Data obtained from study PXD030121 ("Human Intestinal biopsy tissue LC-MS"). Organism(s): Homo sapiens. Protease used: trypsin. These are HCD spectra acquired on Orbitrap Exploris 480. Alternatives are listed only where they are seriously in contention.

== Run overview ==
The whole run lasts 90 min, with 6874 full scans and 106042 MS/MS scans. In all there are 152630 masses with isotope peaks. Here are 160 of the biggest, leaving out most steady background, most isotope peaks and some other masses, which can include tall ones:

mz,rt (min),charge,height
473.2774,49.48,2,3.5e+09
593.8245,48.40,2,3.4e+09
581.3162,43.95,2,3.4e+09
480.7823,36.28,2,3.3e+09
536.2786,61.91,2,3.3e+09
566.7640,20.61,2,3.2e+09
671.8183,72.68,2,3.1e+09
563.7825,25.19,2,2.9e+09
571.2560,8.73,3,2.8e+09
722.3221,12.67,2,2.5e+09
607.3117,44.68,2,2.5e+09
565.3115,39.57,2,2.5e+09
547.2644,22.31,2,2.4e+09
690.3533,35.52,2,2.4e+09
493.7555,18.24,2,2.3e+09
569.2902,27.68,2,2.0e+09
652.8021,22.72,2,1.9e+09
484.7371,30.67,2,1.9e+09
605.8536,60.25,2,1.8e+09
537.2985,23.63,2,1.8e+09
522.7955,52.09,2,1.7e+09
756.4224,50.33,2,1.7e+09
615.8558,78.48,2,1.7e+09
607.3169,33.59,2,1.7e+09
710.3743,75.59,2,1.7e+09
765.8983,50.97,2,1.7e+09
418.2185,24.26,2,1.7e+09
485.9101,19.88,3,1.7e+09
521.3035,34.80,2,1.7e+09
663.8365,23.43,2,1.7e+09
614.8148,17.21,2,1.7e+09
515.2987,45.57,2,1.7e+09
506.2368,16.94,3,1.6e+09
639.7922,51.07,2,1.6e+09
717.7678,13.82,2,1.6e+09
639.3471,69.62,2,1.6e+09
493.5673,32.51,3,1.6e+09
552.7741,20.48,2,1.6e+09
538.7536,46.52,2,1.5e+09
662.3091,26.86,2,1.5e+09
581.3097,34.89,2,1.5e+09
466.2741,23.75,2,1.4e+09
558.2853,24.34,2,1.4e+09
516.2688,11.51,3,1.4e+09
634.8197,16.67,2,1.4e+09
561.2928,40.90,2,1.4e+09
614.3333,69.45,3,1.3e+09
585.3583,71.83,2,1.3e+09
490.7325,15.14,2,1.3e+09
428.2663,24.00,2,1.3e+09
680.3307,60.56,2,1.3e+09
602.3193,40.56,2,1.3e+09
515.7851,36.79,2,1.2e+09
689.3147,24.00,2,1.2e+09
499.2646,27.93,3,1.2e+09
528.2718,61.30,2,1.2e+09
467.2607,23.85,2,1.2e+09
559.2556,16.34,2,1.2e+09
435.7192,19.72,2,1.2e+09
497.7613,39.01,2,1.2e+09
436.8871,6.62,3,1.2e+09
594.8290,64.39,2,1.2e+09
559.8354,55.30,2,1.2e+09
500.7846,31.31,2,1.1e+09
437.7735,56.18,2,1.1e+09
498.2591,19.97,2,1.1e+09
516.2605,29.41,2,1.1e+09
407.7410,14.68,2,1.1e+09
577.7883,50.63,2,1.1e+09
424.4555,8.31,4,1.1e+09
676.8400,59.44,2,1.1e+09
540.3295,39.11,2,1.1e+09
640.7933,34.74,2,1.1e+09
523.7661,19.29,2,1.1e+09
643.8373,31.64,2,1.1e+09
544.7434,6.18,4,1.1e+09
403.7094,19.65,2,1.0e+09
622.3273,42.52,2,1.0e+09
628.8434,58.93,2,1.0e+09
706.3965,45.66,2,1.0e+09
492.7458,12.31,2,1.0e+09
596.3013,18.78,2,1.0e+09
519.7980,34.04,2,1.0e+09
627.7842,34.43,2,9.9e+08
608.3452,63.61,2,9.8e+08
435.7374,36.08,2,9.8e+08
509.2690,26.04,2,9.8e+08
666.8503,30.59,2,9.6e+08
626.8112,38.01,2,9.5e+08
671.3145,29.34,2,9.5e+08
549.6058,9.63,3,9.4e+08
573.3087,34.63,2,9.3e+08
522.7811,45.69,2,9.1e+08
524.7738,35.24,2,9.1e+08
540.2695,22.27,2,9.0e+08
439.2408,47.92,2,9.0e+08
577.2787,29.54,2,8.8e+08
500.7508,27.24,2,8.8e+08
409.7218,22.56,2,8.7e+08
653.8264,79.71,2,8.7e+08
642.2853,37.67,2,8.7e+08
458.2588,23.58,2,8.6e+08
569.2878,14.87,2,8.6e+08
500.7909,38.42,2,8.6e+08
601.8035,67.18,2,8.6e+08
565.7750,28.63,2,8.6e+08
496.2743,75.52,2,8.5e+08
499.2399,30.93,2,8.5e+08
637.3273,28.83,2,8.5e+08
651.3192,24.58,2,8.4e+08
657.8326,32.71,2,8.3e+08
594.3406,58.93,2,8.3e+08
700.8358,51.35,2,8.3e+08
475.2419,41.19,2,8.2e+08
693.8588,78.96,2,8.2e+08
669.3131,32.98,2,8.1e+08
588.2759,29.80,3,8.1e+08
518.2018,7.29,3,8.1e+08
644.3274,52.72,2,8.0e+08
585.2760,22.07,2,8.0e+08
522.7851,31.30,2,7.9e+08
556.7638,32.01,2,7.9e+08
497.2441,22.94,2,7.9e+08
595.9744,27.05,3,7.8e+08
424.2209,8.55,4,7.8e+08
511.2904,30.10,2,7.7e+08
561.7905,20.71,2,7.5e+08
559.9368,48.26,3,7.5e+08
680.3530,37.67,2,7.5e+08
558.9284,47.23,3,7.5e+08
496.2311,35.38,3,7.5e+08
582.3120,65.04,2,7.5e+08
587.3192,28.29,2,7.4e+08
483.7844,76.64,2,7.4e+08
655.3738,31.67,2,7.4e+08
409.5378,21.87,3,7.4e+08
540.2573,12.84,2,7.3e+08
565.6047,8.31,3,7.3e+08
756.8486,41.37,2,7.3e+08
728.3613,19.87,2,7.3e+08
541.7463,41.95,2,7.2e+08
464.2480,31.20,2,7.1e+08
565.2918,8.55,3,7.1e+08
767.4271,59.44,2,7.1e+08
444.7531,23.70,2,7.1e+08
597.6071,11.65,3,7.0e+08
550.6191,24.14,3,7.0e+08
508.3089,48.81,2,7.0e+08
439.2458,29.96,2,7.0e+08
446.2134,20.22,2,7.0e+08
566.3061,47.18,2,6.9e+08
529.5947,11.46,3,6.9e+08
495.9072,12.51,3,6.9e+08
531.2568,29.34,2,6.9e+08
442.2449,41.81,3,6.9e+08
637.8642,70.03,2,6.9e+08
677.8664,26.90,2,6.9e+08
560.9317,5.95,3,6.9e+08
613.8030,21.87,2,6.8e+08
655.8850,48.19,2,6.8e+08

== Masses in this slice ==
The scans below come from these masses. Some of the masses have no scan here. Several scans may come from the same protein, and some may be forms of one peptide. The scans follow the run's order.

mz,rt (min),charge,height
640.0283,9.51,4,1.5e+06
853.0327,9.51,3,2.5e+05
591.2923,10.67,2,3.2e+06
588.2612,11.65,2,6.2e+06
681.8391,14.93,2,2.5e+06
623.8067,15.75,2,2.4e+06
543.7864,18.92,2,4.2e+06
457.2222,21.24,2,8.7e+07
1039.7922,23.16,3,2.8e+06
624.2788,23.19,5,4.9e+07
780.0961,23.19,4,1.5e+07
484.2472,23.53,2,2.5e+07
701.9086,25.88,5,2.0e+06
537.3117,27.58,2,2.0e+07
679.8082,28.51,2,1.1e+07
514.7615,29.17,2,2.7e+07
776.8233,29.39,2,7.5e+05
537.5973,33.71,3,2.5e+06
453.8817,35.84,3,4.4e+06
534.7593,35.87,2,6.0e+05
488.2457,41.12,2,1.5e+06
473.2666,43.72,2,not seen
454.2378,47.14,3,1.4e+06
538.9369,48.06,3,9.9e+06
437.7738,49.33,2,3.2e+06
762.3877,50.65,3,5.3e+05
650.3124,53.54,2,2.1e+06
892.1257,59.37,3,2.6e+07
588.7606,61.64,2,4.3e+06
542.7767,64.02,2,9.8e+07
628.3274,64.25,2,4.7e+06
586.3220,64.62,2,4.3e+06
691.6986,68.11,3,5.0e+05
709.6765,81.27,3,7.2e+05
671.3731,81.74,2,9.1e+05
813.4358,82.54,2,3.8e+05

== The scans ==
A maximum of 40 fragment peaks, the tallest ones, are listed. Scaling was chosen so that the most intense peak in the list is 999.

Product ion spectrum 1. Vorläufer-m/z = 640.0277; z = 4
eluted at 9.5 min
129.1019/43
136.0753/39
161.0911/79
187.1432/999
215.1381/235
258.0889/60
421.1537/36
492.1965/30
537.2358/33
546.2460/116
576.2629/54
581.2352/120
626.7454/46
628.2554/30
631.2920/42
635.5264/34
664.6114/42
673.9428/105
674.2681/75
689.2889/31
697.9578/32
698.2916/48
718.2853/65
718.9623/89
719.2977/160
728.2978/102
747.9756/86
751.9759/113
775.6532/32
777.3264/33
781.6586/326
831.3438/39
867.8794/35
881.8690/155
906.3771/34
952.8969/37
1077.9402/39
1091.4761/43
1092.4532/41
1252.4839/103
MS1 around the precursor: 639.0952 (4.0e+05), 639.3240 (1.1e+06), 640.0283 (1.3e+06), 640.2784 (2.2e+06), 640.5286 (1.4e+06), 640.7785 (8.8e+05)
Rank 1: TLTSGGHAEHEGKPYC(+57.02)NHPC(+57.02)YAA - 90%
Protein: Cysteine-rich protein 1 (CRIP1, P50238)
What each peak is: y2 = 161.09, y5 = 581.24, y6 = 718.29, y10 = 1252.48, y10^2 = 626.75, y12^2 = 719.30, y19^2 = 1077.94, y19^3 = 718.96, y20^3 = 747.98, y21^3 = 781.66, b2 = 215.14, a2 = 187.14, parent-H2O^4 = 635.53, int(PC(+57.02)) = 258.09, int(PYC(+57.02)) = 421.15, immonium Y = 136.08

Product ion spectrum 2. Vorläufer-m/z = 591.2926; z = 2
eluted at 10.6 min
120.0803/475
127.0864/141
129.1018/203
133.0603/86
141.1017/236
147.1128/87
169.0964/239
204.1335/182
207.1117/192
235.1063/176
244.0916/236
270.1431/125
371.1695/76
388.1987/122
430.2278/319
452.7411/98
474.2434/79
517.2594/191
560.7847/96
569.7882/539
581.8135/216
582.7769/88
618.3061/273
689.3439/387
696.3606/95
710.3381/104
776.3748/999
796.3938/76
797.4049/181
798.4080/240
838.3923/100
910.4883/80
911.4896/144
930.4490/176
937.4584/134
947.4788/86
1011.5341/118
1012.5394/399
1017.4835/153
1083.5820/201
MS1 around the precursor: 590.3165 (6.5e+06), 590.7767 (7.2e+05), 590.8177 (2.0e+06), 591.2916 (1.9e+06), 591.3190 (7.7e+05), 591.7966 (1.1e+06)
Rank 1: FSK(+43.01)SATSPEGK - 90%
Protein: Elongation factor 2 (EEF2, P13639)
What each peak is: y1 = 147.11, y2 = 204.13, y4 = 430.23, y5 = 517.26, y6 = 618.31, y7 = 689.34, y8 = 776.37, y9 = 947.48, y9^2 = 474.24, b2 = 235.11, y1-H2O = 129.10, y9-NH3 = 930.45, b3-H2O = 388.20, a2 = 207.11, parent-NH3^2 = 582.78, immonium F = 120.08

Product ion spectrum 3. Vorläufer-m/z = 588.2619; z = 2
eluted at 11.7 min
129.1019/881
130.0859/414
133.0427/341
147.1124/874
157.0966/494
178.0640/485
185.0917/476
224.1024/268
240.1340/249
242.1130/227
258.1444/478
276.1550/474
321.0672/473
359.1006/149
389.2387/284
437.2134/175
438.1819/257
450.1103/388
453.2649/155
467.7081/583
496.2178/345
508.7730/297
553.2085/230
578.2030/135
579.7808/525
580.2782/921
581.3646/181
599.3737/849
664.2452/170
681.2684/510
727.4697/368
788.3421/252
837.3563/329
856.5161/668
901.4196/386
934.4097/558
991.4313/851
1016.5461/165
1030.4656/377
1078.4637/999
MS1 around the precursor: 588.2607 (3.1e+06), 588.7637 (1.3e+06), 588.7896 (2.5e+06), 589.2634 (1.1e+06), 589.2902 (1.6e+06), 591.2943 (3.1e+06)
Rank 1: PSGPGVQDC(+57.02)MK - 99%
Protein: C-C motif chemokine 15 (CCL15, Q16663)
What each peak is: y1 = 147.11, y3 = 438.18, y4 = 553.21, y5 = 681.27, y7 = 837.36, y8 = 934.41, y8^2 = 467.71, y9 = 991.43, y9^2 = 496.22, y10 = 1078.46, b2 = 185.09, b3 = 242.11, y1-H2O = 129.10, y1-NH3 = 130.09, y5-NH3 = 664.25, b3-H2O = 224.10, a2 = 157.10, immonium C(cam) = 133.04

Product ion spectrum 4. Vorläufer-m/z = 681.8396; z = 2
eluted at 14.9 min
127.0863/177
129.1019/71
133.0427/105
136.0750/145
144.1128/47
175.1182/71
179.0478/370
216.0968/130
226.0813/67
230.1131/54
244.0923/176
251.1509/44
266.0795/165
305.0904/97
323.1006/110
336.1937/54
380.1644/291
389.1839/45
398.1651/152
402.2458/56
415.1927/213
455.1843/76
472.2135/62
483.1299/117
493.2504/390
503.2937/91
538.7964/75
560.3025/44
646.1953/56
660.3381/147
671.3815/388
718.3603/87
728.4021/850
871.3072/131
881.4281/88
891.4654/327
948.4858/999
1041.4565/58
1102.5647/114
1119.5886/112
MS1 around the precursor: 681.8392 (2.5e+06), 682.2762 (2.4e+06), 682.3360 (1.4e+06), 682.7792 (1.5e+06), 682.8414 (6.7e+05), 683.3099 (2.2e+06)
Rank 1: NEK(+43.01)GYGPATQVR - 90%
Protein: Host cell factor 1 (HCFC1, P51610) (or a close relative)
What each peak is: y1 = 175.12, y3 = 402.25, y4 = 503.29, y6 = 671.38, y6^2 = 336.19, y7 = 728.40, y8 = 891.47, y9 = 948.49, y10 = 1119.59, y10^2 = 560.30, b2 = 244.09, b3 = 415.19, b4 = 472.21, y10-NH3 = 1102.56, b2-H2O = 226.08, b3-NH3 = 398.17, b4-NH3 = 455.18, a2 = 216.10, int(TQ) = 230.11, int(YGPA) = 389.18, immonium Y = 136.08

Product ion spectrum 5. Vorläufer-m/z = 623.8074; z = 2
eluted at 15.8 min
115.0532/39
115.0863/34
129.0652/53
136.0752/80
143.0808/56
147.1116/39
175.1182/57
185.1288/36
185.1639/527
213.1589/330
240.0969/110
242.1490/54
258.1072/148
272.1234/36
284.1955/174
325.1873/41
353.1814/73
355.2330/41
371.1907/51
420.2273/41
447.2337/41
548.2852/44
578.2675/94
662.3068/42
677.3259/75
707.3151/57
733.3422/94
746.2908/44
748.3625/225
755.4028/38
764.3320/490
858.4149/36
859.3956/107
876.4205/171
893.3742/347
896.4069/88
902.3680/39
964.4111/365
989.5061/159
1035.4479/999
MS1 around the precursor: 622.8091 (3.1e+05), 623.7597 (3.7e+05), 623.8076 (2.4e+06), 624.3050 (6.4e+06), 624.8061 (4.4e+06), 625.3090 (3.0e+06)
Rank 1: EQIQAEQC(+57.02)LK - 99%
Protein: Rab GTPase-binding effector protein 1 (RABEP1, Q15276)
What each peak is: y1 = 147.11, y3 = 420.23, y4 = 548.29, y5 = 677.33, y6 = 748.36, y7 = 876.42, y8 = 989.51, b2 = 258.11, b3 = 371.19, y7-H2O = 858.41, y7-NH3 = 859.40, b2-H2O = 240.10, b3-H2O = 353.18

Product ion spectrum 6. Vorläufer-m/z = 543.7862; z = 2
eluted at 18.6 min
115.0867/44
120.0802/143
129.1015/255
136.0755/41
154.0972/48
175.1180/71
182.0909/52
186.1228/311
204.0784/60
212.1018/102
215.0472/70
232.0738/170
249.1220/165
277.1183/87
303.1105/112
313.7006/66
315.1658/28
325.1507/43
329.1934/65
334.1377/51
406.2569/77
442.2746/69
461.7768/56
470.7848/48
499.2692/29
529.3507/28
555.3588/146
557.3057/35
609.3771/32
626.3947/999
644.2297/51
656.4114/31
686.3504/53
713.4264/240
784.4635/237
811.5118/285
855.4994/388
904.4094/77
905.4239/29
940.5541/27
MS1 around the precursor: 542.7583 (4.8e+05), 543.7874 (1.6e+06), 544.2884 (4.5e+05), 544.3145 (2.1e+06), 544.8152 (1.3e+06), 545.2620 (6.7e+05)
Rank 1: AC(+57.02)AAGTPAVIR - 99%
Protein: Host cell factor 1 (HCFC1, P51610)
What each peak is: y1 = 175.12, y5 = 555.36, y6 = 656.41, y7 = 713.43, y8 = 784.46, y9 = 855.50, b2 = 232.07, b3 = 303.11, a2 = 204.08
Probably co-isolated: FEGKPLLQR (2+), giving b2 = 277.12, b3 = 334.14, y5 = 626.39, y7 = 811.51, y8 = 940.55

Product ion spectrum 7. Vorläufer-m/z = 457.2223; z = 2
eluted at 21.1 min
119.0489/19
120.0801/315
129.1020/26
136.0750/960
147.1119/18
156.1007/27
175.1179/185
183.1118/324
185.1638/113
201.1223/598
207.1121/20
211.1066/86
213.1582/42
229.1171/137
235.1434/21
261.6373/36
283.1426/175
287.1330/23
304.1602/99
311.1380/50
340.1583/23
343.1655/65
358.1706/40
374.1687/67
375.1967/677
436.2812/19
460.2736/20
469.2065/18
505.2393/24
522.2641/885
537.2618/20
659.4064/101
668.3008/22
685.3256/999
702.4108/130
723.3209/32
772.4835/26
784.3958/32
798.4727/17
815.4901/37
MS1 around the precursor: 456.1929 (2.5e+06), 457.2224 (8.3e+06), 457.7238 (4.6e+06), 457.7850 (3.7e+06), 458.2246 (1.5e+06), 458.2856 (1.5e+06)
Rank 1: EVYFAER - 99%
Protein: Cysteine-rich protein 1 (CRIP1, P50238)
What each peak is: y1 = 175.12, y2 = 304.16, y3 = 375.20, y4 = 522.26, y4^2 = 261.64, y5 = 685.33, y5^2 = 343.17, y6 = 784.40, b2 = 229.12, y2-NH3 = 287.13, y3-NH3 = 358.17, y4-NH3 = 505.24, y5-NH3 = 668.30, b2-H2O = 211.11, b3-H2O = 374.17, a2 = 201.12, int(YF-CO) = 283.14, int(YF) = 311.14, immonium F = 120.08, immonium Y = 136.08

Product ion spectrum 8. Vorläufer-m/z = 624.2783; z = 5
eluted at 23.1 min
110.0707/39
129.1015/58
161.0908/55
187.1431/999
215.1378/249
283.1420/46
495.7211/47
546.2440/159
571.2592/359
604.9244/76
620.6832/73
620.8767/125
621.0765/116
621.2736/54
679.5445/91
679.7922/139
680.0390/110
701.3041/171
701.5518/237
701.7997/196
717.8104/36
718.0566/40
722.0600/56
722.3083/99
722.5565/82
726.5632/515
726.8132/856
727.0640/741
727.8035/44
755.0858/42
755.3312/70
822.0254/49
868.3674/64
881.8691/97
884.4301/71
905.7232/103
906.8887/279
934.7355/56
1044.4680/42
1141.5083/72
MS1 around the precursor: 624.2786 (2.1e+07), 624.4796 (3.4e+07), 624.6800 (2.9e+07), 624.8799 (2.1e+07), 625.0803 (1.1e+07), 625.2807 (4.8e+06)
Relative to scan 1, the neutral mass is about 560.27 Da heavier. Shared peaks include that scan's b2. Moved by the same mass, divided by the ion's charge: that scan's y5 to 1141.51 (y10 here), y10^2 to 906.89 (y15^2 here), y19^3 to 905.72 (y24^3 here), y20^3 to 934.74 (y25^3 here).
Rank 1: TLTSGGHAEHEGKPYC(+57.02)NHPC(+57.02)YAAMFGPK - 90%
Protein: Cysteine-rich protein 1 (CRIP1, P50238)
What each peak is: y8 = 884.43, y9 = 1044.47, y10 = 1141.51, y10^2 = 571.26, y15^2 = 906.89, y15^3 = 604.92, y19^3 = 755.33, y21^3 = 822.03, y24^3 = 905.72, y25^3 = 934.74, b2 = 215.14, y1-H2O = 129.10, a2 = 187.14, parent-H2O^5 = 620.68, parent-NH3^5 = 620.88, immonium H = 110.07, parent-NH3^5 13C = 621.08, parent-NH3^5 13C2 = 621.27

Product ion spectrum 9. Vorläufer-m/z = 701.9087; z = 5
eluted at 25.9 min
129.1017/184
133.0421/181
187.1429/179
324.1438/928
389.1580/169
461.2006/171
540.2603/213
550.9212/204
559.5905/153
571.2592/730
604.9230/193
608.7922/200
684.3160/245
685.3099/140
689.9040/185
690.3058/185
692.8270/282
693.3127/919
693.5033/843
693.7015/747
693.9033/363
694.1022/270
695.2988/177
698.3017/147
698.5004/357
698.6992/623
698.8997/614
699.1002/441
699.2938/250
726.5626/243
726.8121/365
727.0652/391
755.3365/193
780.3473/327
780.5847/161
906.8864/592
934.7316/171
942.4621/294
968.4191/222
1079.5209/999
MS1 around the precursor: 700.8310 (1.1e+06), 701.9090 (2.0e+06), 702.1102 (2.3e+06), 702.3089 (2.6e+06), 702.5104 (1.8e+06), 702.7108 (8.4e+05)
Rank 1: C(+57.02)GK(+43.01)TLTSGGHAEHEGKPYC(+57.02)NHPC(+57.02)YAAMFGPK - 40% / none of these - 60%
Protein: Cysteine-rich protein 1 (CRIP1, P50238), if the peptide is right
What each peak is: y10^2 = 571.26, y15^2 = 906.89, y15^3 = 604.92, y25^3 = 934.73, y26^3 = 968.42, b3 = 389.16, b13^2 = 690.31, y1-H2O = 129.10, a1 = 133.04, parent-H2O^5 = 698.30, parent-NH3^5 = 698.50, parent-NH3^5 13C = 698.70, parent-NH3^5 13C2 = 698.90, parent-NH3^5 13C3 = 699.10

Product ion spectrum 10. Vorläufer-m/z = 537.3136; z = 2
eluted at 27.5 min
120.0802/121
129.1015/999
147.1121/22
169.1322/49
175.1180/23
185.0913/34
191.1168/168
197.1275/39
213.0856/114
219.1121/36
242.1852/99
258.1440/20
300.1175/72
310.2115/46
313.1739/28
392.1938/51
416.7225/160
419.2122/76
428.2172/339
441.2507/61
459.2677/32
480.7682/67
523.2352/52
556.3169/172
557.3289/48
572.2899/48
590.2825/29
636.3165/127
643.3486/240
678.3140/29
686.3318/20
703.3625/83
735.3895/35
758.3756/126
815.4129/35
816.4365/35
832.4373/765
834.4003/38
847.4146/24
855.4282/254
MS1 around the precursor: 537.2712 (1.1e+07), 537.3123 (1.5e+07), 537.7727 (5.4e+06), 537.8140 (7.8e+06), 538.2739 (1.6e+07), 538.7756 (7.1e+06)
Rank 1: IKPVLMMNK - 99%
Protein: Elongation factor 2 (EEF2, P13639)
What each peak is: y1 = 147.11, y3 = 392.19, y4 = 523.24, y5 = 636.32, y6 = 735.39, y7 = 832.44, y7^2 = 416.72, y8^2 = 480.77, b2 = 242.19, y1-H2O = 129.10, y7-NH3 = 815.41, int(PVL) = 310.21, int(PVLM) = 441.25, int(PVLMM) = 572.29, int(PVLMMN) = 686.33

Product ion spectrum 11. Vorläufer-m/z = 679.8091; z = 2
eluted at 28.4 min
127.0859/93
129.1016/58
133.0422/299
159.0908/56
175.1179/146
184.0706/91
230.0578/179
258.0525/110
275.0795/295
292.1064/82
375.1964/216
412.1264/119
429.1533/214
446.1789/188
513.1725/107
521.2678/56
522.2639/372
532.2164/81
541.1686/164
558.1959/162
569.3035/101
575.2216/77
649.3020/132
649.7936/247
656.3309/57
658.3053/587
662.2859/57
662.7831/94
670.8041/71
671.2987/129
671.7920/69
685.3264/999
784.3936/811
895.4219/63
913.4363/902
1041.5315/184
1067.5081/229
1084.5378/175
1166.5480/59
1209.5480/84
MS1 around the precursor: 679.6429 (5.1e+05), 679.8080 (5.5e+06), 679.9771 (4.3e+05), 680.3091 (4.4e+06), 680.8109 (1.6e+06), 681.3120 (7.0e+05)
Against scan 7, the neutral mass is about 445.17 Da heavier. Recurring here: that scan's y1, y3, y4, y5 and y6.
Rank 1: C(+57.02)NK(+43.01)EVYFAER - 90%
Protein: Cysteine-rich protein 1 (CRIP1, P50238)
What each peak is: y1 = 175.12, y3 = 375.20, y4 = 522.26, y5 = 685.33, y6 = 784.39, y7 = 913.44, y8 = 1084.54, b2 = 275.08, b3 = 446.18, b4 = 575.22, y7-H2O = 895.42, y8-NH3 = 1067.51, b2-NH3 = 258.05, b3-NH3 = 429.15, b4-NH3 = 558.20, a1 = 133.04, parent-H2O^2 = 670.80, parent-NH3^2 = 671.30

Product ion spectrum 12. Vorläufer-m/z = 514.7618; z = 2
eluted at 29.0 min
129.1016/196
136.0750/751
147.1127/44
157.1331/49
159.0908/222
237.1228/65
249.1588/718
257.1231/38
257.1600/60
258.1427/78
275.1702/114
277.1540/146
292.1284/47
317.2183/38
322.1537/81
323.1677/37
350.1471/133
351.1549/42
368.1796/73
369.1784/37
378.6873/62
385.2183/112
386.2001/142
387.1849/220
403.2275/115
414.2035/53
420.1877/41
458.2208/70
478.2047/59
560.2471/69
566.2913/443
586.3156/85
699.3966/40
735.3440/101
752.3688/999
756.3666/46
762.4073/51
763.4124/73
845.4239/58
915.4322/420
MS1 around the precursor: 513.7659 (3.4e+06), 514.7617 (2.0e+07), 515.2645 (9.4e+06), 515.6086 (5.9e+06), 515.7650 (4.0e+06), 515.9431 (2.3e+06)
Rank 1: IYWYQQK - 85% / LYWYQQK - 10%
The I/L forms fit the peaks equally well.
Protein: Immunoglobulin lambda variable 5-45 (IGLV5-45, A0A087WSX0) (or a close relative)
What each peak is for the first candidate: y1 = 147.11, y2 = 275.17, y3 = 403.23, y4 = 566.29, y5 = 752.37, y6 = 915.43, y6^2 = 458.22, b2 = 277.15, y1-H2O = 129.10, y2-H2O = 257.16, y2-NH3 = 258.14, y3-H2O = 385.22, y3-NH3 = 386.20, y5-NH3 = 735.34, y5-NH3^2 = 368.18, a2 = 249.16, int(QQ) = 257.12, int(YQ) = 292.13, int(YW-CO) = 322.15, int(YW) = 350.15, int(YQQ) = 420.19, int(WYQ) = 478.20, immonium Y = 136.08, immonium W = 159.09

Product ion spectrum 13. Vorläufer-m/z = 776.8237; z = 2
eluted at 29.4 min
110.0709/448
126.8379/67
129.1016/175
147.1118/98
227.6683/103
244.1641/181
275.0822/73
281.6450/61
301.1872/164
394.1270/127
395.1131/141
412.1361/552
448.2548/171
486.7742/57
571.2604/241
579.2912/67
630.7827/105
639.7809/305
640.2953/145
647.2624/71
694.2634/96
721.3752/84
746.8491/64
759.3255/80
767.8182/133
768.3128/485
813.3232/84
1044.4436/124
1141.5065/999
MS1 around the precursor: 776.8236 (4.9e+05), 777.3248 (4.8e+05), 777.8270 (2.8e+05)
Rank 1: C(+57.02)NHPC(+57.02)YAAMFGPK - 99%
Protein: Cysteine-rich protein 1 (CRIP1, P50238)
What each peak is: y1 = 147.11, y2 = 244.16, y3 = 301.19, y4 = 448.25, y5 = 579.29, y7 = 721.38, y9 = 1044.44, y10 = 1141.51, y10^2 = 571.26, y11^2 = 639.78, b2 = 275.08, b3 = 412.14, y1-H2O = 129.10, b3-H2O = 394.13, b3-NH3 = 395.11, parent-H2O^2 = 767.82, parent-NH3^2 = 768.31, int(PC(+57.02)YAAM) = 694.26, immonium H = 110.07

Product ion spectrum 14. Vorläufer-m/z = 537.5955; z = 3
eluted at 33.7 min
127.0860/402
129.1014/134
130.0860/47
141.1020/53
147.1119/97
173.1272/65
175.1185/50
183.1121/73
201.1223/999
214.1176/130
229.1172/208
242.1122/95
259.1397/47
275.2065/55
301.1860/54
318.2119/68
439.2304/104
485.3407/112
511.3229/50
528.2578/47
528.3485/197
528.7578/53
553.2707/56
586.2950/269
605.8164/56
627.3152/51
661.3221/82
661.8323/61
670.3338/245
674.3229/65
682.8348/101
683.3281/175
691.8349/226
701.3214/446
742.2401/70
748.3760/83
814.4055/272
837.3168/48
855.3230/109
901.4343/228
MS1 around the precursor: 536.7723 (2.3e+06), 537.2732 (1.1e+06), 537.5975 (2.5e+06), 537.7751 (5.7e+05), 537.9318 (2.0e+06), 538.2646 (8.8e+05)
Rank 1: DLEEDHAC(+57.02)IPIK(+43.01)K - 90%
Protein: Elongation factor 2 (EEF2, P13639)
What each peak is: y1 = 147.11, y2 = 318.21, y4 = 528.35, y10^2 = 627.32, y11^2 = 691.83, y12^2 = 748.38, b2 = 229.12, y1-H2O = 129.10, y1-NH3 = 130.09, y2-NH3 = 301.19, y4-NH3 = 511.32, y11-H2O^2 = 682.83, y11-NH3^2 = 683.33, a2 = 201.12

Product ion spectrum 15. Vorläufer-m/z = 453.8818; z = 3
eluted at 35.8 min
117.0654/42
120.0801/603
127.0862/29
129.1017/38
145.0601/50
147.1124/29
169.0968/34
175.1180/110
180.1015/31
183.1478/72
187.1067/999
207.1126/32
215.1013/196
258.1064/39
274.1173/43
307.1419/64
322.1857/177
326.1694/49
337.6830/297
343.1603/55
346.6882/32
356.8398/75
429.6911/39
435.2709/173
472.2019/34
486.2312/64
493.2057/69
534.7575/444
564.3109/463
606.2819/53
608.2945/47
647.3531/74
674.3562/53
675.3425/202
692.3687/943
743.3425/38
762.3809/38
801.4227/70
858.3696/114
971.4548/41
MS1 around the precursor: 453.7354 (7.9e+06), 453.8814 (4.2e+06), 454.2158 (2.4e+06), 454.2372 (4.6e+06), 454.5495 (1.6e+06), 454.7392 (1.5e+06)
Rank 1: GSFPLDHLGEC(+57.02)K - 99%
Protein: Cytochrome c oxidase assembly protein COX19 (COX19, Q49B96)
What each peak is: y1 = 147.11, y2 = 307.14, y4 = 493.21, y5 = 606.28, y6 = 743.34, y7 = 858.37, y7^2 = 429.69, y8 = 971.45, y8^2 = 486.23, y9^2 = 534.76, y9^3 = 356.84, y10^2 = 608.29, b2 = 145.06, y1-H2O = 129.10, b3-H2O = 274.12, a2 = 117.07, int(PLD) = 326.17, immonium F = 120.08

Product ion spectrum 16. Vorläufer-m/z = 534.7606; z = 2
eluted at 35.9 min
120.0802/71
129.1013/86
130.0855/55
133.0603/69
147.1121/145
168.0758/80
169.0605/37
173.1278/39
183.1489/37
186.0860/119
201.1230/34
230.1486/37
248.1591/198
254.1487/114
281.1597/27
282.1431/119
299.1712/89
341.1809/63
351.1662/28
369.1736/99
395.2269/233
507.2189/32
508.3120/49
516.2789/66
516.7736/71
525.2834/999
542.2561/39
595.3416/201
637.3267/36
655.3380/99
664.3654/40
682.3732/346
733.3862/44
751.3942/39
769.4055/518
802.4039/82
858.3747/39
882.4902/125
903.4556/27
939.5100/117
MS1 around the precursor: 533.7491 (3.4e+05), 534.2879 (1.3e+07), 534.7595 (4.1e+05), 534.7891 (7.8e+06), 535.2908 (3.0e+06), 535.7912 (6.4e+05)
Rank 1: PLDHLGEC(+57.02)K - 45% / KEM(+15.99)REMTK - 15% / none of these - 40%
Another sequence also explains some of the peaks.
Protein: Cytochrome c oxidase assembly protein COX19 (COX19, Q49B96), if the peptide is right
What each peak is for the first candidate: y1 = 147.11, y7 = 858.37, y1-H2O = 129.10, y1-NH3 = 130.09, a2 = 183.15

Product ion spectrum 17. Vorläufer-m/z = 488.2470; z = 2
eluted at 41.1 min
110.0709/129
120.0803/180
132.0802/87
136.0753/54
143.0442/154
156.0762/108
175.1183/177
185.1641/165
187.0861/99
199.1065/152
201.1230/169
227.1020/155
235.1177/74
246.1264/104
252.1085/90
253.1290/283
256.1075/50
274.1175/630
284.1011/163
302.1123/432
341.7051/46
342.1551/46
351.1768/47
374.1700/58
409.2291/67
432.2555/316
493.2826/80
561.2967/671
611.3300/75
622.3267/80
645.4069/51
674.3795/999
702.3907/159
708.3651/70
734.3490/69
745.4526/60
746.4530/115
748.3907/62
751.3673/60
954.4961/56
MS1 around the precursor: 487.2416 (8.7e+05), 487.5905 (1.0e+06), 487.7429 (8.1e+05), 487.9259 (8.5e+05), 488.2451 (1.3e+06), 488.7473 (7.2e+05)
Rank 1: DWLEGTVR - 99%
Protein: Neutrophil cytosol factor 4 (NCF4, Q15080)
What each peak is: y1 = 175.12, y4 = 432.26, y5 = 561.30, y6 = 674.38, b2 = 302.11, b2-H2O = 284.10, a2 = 274.12, int(TV) = 201.12

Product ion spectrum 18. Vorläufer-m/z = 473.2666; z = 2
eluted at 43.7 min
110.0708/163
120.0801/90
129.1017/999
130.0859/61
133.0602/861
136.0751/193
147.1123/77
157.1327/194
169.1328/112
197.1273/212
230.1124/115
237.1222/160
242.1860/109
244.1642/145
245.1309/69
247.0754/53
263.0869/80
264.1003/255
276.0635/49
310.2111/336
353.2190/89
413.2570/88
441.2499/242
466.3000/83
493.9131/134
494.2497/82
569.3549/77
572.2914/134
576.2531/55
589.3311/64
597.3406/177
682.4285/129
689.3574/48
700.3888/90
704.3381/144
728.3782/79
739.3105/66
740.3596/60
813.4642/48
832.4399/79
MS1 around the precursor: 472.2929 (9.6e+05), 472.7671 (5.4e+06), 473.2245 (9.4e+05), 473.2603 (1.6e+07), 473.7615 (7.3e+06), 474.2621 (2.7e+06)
Against scan 10, this peptide measures about 128.09 Da lighter. Recurring here: scan 10's b2. Shifted by that mass: that scan's y3 to 264.10 (y2 here), y7 to 704.34 (y6 here).
Rank 1: IKPVLMMN - 95%
Protein: Elongation factor 2 (EEF2, P13639)
What each peak is: y1 = 133.06, y2 = 264.10, y6 = 704.34, y7 = 832.44, b2 = 242.19, b6 = 682.43, b7 = 813.46, y2-NH3 = 247.08, int(PVL) = 310.21, int(PVLM) = 441.25, int(PVLMM) = 572.29

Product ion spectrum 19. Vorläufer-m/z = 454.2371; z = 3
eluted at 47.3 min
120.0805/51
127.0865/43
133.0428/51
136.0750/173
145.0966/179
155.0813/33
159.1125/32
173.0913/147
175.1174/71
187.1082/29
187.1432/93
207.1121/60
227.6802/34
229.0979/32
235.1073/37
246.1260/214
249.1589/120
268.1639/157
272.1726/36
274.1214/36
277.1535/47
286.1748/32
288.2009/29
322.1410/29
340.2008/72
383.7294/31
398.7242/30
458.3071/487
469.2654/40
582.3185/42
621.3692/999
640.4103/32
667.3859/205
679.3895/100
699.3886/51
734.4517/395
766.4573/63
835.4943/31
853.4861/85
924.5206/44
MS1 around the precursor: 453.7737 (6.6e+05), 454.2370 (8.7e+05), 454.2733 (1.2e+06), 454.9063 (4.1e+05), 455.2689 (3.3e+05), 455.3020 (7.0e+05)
Rank 1: C(+57.02)LYASVLT(-18.01)AQPR - 85% / none of these - 15%
Protein: Elongation factor 2 (EEF2, P13639)
What each peak is: y1 = 175.12, y2 = 272.17, y6 = 667.39, y7 = 766.46, y7^2 = 383.73, y8 = 853.49, y9 = 924.52, b2 = 274.12, a1 = 133.04, a2 = 246.13, int(LT(-18.01)A) = 268.16, int(YAS) = 322.14, immonium Y = 136.08

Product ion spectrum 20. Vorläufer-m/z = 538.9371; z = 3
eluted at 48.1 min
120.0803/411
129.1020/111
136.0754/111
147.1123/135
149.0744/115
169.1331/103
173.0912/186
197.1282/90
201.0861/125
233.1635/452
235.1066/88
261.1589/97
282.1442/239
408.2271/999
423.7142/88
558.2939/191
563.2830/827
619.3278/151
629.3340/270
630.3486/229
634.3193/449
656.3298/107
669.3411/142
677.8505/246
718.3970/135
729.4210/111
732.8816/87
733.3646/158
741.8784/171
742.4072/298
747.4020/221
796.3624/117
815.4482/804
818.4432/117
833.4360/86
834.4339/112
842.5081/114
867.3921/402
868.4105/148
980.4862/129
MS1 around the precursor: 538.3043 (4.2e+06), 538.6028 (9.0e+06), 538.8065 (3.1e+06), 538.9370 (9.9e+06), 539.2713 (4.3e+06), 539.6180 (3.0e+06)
Rank 1: none found

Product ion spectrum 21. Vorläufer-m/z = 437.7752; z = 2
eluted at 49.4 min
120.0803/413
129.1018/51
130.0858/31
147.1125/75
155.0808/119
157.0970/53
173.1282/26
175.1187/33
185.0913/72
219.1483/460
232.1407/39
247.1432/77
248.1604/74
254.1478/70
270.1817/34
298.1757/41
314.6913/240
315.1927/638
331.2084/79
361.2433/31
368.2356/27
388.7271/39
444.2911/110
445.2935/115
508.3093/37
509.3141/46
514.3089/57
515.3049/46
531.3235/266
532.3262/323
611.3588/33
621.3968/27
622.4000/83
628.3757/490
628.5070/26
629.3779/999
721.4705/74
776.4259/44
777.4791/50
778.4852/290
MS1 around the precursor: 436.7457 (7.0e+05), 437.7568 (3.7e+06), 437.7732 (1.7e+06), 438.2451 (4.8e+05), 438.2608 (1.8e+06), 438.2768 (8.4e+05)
Rank 1: PGVIFLTK - 90%
Protein: C-C motif chemokine 15 (CCL15, Q16663) (or a close relative)
What each peak is: y1 = 147.11, y2 = 248.16, y3 = 361.24, y4 = 508.31, y5 = 621.40, y7 = 777.48, b2 = 155.08, b3 = 254.15, b5 = 514.31, y1-H2O = 129.10, y1-NH3 = 130.09, immonium F = 120.08

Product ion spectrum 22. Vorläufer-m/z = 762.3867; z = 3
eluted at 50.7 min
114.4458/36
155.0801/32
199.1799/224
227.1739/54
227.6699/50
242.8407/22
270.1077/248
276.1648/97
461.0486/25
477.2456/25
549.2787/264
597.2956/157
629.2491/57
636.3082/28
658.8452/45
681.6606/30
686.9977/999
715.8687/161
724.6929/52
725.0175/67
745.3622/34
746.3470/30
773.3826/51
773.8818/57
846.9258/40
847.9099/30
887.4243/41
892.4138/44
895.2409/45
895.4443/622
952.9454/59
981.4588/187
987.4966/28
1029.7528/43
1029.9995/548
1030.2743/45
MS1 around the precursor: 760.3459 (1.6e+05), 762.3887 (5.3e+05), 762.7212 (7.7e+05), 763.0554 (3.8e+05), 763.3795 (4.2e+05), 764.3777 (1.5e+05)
Rank 1: ILPGDPFDNSSRPSQVVAETR - 90%
Protein: Elongation factor 2 (EEF2, P13639)
What each peak is: y2 = 276.16, y12^2 = 658.85, y13^2 = 715.87, y14^2 = 773.38, y15^2 = 846.93, y16^2 = 895.44, y17^2 = 952.95, y18^2 = 981.46, y19^2 = 1030.00, y19^3 = 687.00, y20^3 = 724.69, b2 = 227.17, a2 = 199.18, int(PG) = 155.08, int(PGD) = 270.11, int(PGDPFD) = 629.25, y14^2 13C = 773.88

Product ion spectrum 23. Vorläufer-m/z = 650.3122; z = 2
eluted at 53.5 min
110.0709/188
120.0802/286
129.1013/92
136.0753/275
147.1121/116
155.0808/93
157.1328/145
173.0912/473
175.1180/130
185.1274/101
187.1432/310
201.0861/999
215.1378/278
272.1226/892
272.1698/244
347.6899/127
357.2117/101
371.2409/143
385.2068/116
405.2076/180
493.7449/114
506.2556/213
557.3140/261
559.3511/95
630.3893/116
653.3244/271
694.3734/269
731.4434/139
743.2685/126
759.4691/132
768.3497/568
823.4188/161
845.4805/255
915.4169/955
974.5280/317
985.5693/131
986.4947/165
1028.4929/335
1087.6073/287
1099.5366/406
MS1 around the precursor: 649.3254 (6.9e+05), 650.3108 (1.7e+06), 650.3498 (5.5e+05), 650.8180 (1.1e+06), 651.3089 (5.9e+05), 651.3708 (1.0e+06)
Rank 1: AEALFDFTGNSK - 99%
Protein: Neutrophil cytosol factor 4 (NCF4, Q15080)
What each peak is: y1 = 147.11, y4 = 405.21, y5 = 506.26, y6 = 653.32, y7 = 768.35, y8 = 915.42, y9 = 1028.49, y10 = 1099.54, b2 = 201.09, b3 = 272.12, b4 = 385.21, y1-H2O = 129.10, a2 = 173.09, a4 = 357.21, int(AL-CO) = 157.13, int(AL) = 185.13, immonium F = 120.08

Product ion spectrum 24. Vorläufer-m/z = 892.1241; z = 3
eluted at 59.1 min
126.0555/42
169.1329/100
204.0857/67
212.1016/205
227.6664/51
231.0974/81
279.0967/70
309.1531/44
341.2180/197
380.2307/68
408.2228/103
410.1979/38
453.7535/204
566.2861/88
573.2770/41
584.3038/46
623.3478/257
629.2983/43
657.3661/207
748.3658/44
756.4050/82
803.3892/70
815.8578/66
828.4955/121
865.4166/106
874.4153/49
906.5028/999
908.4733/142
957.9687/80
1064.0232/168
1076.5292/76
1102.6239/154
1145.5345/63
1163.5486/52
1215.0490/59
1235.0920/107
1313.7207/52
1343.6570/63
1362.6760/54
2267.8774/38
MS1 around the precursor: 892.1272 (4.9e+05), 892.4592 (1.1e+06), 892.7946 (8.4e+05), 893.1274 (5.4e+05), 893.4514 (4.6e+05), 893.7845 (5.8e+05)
Rank 1: YDIPATAATATSPTPNPVPSVPANPPK - 90%
Protein: Host cell factor 1 (HCFC1, P51610)
What each peak is: y3 = 341.22, y6 = 623.35, y9 = 906.50, y9^2 = 453.75, y11 = 1102.62, y13 = 1313.72, y13^2 = 657.37, y15^2 = 756.41, b2 = 279.10, b8 = 803.39, b11 = 1076.53, b12 = 1163.55, b12-H2O = 1145.53, b14-H2O = 1343.66, int(PN) = 212.10, int(PNP) = 309.15, int(PNPV) = 408.22

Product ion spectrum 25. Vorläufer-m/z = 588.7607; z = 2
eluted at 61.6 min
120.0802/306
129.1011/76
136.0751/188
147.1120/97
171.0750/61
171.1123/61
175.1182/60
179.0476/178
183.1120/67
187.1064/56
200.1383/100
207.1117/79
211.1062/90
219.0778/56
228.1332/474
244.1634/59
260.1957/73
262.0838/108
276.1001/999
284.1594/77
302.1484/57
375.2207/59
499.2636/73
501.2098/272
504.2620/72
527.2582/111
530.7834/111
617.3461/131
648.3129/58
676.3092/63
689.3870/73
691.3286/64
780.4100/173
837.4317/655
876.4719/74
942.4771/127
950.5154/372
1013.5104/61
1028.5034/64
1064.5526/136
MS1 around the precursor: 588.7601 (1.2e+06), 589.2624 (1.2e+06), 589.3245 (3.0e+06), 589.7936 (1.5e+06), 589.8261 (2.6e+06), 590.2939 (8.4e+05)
Rank 1: TC(+57.02)LPGFPGAPC(+57.02) - 75% / none of these - 25%
Protein: Host cell factor 1 (HCFC1, P51610), if the peptide is right
What each peak is: y1 = 179.05, y2 = 276.10, y5 = 501.21, b2 = 262.08, b6 = 676.31, a6 = 648.31, int(PGF) = 302.15, int(PGFPGA) = 527.26, immonium F = 120.08

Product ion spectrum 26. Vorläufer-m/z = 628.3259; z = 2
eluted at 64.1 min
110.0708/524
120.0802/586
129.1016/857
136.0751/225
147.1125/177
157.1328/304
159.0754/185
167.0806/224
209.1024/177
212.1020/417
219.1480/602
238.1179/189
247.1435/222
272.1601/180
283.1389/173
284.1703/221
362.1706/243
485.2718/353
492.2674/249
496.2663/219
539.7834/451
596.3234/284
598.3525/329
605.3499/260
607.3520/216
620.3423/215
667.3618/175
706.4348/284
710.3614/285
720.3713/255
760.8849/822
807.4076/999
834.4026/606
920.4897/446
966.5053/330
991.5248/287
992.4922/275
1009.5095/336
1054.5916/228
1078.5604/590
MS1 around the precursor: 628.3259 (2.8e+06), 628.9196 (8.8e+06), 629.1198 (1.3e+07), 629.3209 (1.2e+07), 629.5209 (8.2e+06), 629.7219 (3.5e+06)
Rank 1: VFDAIMNFK(+43.01)K - 40% / none of these - 60%
Protein: Elongation factor 2 (EEF2, P13639), if the peptide is right
What each peak is: y1 = 147.11, y5 = 710.36, y8 = 1009.51, b2 = 247.14, b3 = 362.17, y1-H2O = 129.10, y8-NH3 = 992.49, a2 = 219.15, immonium F = 120.08

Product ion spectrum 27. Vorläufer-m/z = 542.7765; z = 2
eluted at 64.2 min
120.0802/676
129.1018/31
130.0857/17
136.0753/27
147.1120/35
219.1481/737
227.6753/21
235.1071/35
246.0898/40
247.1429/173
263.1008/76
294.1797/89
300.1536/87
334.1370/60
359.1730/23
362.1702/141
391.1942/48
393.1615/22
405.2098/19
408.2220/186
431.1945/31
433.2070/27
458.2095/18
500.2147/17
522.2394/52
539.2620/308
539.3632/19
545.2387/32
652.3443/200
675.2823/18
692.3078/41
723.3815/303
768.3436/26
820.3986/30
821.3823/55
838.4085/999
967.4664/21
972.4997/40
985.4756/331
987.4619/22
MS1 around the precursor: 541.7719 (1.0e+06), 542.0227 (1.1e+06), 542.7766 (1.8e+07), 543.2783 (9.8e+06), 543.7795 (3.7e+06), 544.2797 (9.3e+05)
Rank 1: VFDAIMNFK - 99%
Protein: Elongation factor 2 (EEF2, P13639)
What each peak is: y1 = 147.11, y2 = 294.18, y3 = 408.22, y4 = 539.26, y5 = 652.34, y6 = 723.38, y7 = 838.41, y8 = 985.48, b2 = 247.14, b3 = 362.17, b4 = 433.21, y1-H2O = 129.10, y1-NH3 = 130.09, y3-NH3 = 391.19, y4-NH3 = 522.24, y7-H2O = 820.40, y7-NH3 = 821.38, y8-H2O = 967.47, a2 = 219.15, a4 = 405.21, int(FD-CO) = 235.11, int(MN) = 246.09, int(FD) = 263.10, int(DAI) = 300.15, int(FDA) = 334.14, int(IMN) = 359.17, int(DAIM) = 431.19, immonium F = 120.08

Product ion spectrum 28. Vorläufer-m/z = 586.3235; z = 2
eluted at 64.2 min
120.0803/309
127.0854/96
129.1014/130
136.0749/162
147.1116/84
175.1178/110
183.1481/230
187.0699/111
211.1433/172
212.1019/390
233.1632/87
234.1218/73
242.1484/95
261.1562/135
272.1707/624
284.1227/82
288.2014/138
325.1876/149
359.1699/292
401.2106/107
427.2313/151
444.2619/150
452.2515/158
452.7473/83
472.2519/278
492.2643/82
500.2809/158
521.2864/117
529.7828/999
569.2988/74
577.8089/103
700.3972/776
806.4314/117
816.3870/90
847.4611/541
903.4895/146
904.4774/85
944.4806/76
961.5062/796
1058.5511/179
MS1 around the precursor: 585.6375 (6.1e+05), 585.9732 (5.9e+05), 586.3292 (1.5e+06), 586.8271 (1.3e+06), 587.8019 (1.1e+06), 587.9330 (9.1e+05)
Rank 1: LPNFLSVEPR - 99%
Protein: RNA polymerase-associated protein LEO1 (LEO1, Q8WVC0)
What each peak is: y1 = 175.12, y2 = 272.17, y3 = 401.21, y4 = 500.28, y6 = 700.40, y7 = 847.46, y8 = 961.51, y9 = 1058.55, y9^2 = 529.78, b2 = 211.14, b3 = 325.19, b4 = 472.25, y5-H2O = 569.30, y8-NH3 = 944.48, a2 = 183.15, a4 = 444.26, parent-NH3^2 = 577.81, int(PN) = 212.10, int(FL-CO) = 233.16, int(FL) = 261.16, int(PNF) = 359.17, immonium F = 120.08

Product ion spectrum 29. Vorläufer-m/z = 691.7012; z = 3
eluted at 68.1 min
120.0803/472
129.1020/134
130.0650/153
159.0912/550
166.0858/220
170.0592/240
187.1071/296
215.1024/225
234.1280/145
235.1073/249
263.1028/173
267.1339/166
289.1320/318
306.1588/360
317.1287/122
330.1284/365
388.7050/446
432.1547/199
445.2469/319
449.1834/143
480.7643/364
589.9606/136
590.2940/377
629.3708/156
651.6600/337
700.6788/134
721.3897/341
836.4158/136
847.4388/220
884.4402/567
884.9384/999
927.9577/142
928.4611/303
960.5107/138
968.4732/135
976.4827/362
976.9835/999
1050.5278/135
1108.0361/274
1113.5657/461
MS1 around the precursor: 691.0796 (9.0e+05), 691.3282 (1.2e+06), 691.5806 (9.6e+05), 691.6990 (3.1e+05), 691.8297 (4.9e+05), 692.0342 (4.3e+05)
Rank 1: KPADLHNLAPGTHPPFLTF - 90%
Protein: Chloride intracellular channel protein 5 (CLIC5, Q9NZA1)
What each peak is: y1 = 166.09, y2 = 267.13, y6 = 721.39, y10 = 1113.57, b7^2 = 388.71, b8^2 = 445.25, b9^2 = 480.76, b16^2 = 847.44, immonium F = 120.08

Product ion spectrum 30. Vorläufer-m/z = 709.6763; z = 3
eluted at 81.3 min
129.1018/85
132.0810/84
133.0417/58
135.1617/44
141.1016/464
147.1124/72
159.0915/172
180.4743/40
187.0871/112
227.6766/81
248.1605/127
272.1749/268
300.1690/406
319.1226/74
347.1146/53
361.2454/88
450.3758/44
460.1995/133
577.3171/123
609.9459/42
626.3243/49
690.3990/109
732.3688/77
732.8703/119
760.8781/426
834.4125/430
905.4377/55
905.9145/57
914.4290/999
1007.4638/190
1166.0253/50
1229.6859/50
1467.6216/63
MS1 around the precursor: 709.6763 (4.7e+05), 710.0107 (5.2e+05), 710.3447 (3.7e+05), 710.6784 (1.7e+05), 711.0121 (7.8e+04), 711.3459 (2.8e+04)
Rank 1: IWC(+57.02)FGPDGTGPNILTDITK with a sodium ion in place of a proton (+21.982 Da) (unlocalised) - 90%
Protein: Elongation factor 2 (EEF2, P13639)
What each peak is: y1 = 147.11, y2 = 248.16, y3 = 361.25, y5 = 577.32, y6 = 690.40, y14^2 = 732.37, y15^2 = 760.88, y16^2 = 834.41, y17^2 = 914.43, y18^2 = 1007.46, b2 = 300.17, b3 = 460.20, y1-H2O = 129.10, y17-NH3^2 = 905.91, a2 = 272.17, int(WC(+57.02)-CO) = 319.12, int(WC(+57.02)) = 347.11, immonium C(cam) = 133.04, immonium W = 159.09, y14^2 13C = 732.87

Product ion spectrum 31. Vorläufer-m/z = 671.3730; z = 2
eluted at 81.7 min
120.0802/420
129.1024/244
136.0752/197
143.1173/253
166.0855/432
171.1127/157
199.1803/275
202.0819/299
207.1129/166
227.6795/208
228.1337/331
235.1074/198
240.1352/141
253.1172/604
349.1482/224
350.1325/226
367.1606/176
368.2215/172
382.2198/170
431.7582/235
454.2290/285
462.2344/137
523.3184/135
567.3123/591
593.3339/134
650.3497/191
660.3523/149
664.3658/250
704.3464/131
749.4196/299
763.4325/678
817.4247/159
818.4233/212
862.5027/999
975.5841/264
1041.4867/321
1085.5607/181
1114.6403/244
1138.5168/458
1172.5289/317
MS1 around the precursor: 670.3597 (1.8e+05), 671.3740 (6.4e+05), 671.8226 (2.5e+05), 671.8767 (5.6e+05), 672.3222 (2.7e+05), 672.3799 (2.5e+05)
Rank 1: LPLENPVVLNSF - 99%
Protein: C-C motif chemokine 15 (CCL15, Q16663)
What each peak is: y1 = 166.09, y2 = 253.12, y3 = 367.16, b5 = 567.31, b6 = 664.37, b7 = 763.43, b8 = 862.50, b9 = 975.58, y2-H2O = 235.11, y3-H2O = 349.15, y3-NH3 = 350.13, y4-H2O = 462.23, int(NS) = 202.08, int(LN) = 228.13, int(PLEN) = 454.23, int(PVVLN) = 523.32, int(PLENPV) = 650.35, immonium F = 120.08

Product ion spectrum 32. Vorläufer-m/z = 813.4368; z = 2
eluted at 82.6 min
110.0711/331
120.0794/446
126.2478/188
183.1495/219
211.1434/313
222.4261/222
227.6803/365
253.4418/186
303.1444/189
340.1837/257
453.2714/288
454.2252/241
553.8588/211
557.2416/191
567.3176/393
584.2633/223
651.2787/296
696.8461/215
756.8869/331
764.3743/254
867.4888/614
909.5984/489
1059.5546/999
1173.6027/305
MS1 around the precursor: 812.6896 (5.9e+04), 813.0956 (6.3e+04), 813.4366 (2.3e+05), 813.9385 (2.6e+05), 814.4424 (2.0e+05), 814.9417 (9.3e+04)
Rank 1: LPLENPVVLNSFHF - 99%
Protein: C-C motif chemokine 15 (CCL15, Q16663)
What each peak is: y2 = 303.14, y5 = 651.28, y6 = 764.37, y9 = 1059.55, y10 = 1173.60, y13^2 = 756.89, b2 = 211.14, b4 = 453.27, b5 = 567.32, a2 = 183.15, int(PLE) = 340.18, int(PLEN) = 454.23, immonium H = 110.07, immonium F = 120.08

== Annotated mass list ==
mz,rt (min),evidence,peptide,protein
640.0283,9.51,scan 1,TLTSGGHAEHEGKPYC(+57.02)NHPC(+57.02)YAA,CRIP1
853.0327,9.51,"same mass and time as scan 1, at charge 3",TLTSGGHAEHEGKPYC(+57.02)NHPC(+57.02)YAA,CRIP1
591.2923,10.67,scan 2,FSK(+43.01)SATSPEGK,EEF2
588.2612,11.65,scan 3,PSGPGVQDC(+57.02)MK,CCL15
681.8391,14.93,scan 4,NEK(+43.01)GYGPATQVR,HCFC1 (or a close relative)
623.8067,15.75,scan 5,EQIQAEQC(+57.02)LK,RABEP1
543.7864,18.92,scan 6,AC(+57.02)AAGTPAVIR,HCFC1
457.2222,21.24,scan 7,EVYFAER,CRIP1
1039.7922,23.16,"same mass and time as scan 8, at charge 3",TLTSGGHAEHEGKPYC(+57.02)NHPC(+57.02)YAAMFGPK,CRIP1
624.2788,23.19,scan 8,TLTSGGHAEHEGKPYC(+57.02)NHPC(+57.02)YAAMFGPK,CRIP1
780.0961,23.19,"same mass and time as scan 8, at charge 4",TLTSGGHAEHEGKPYC(+57.02)NHPC(+57.02)YAAMFGPK,CRIP1
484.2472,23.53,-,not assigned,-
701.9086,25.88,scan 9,C(+57.02)GK(+43.01)TLTSGGHAEHEGKPYC(+57.02)NHPC(+57.02)YAAMFGPK (only a guess),"CRIP1, if the peptide is right"
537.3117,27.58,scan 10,IKPVLMMNK,EEF2
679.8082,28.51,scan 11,C(+57.02)NK(+43.01)EVYFAER,CRIP1
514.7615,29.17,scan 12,IYWYQQK,IGLV5-45 (or a close relative)
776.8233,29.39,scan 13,C(+57.02)NHPC(+57.02)YAAMFGPK,CRIP1
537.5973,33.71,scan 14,DLEEDHAC(+57.02)IPIK(+43.01)K,EEF2
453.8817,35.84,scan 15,GSFPLDHLGEC(+57.02)K,COX19
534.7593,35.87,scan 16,PLDHLGEC(+57.02)K (only a guess),"COX19, if the peptide is right"
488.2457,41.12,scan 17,DWLEGTVR,NCF4
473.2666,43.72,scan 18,IKPVLMMN,EEF2
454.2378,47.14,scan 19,C(+57.02)LYASVLT(-18.01)AQPR,EEF2
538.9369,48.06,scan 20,not assigned,-
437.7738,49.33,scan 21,PGVIFLTK,CCL15 (or a close relative)
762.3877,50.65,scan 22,ILPGDPFDNSSRPSQVVAETR,EEF2
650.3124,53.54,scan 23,AEALFDFTGNSK,NCF4
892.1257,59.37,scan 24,YDIPATAATATSPTPNPVPSVPANPPK,HCFC1
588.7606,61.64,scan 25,TC(+57.02)LPGFPGAPC(+57.02) (uncertain),"HCFC1, if the peptide is right"
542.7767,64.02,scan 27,VFDAIMNFK,EEF2
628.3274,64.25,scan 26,VFDAIMNFK(+43.01)K (only a guess),"EEF2, if the peptide is right"
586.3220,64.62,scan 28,LPNFLSVEPR,LEO1
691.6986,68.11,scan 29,KPADLHNLAPGTHPPFLTF,CLIC5
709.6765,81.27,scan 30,IWC(+57.02)FGPDGTGPNILTDITK with a sodium ion in place of a proton (+21.982 Da) (unlocalised),EEF2
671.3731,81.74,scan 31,LPLENPVVLNSF,CCL15
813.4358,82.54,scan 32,LPLENPVVLNSFHF,CCL15

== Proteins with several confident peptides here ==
- Scans 1, 7, 8, 11 and 13: 5 peptides of Cysteine-rich protein 1 (CRIP1, P50238). These scans cover residues 7-16 and 37-64 of its 77 residues. Scan 9 may belong here too.
- Scans 2, 10, 14, 18, 19, 22, 27 and 30: 8 peptides of Elongation factor 2 (EEF2, P13639). These scans cover residues 151-159, 273-283, 300-308, 560-572, 649-667, 728-739 and 819-839 of its 858 residues. Scan 26 may belong here too.
- Scans 3, 21, 31 and 32: 4 peptides of C-C motif chemokine 15 (CCL15, Q16663). These scans cover residues 36-49, 80-87 and 96-106 of its 113 residues. 1 of the peptides could also come from a close relative.
- Scans 4, 6 and 24: 3 peptides of Host cell factor 1 (HCFC1, P51610). These scans cover residues 400-426, 1138-1148 and 1987-1998 of its 2035 residues. 1 of the peptides could also come from a close relative. Scan 25 may belong here too.
- Scans 17 and 23: 2 peptides of Neutrophil cytosol factor 4 (NCF4, Q15080). These scans cover residues 175-186 and 206-213 of its 339 residues.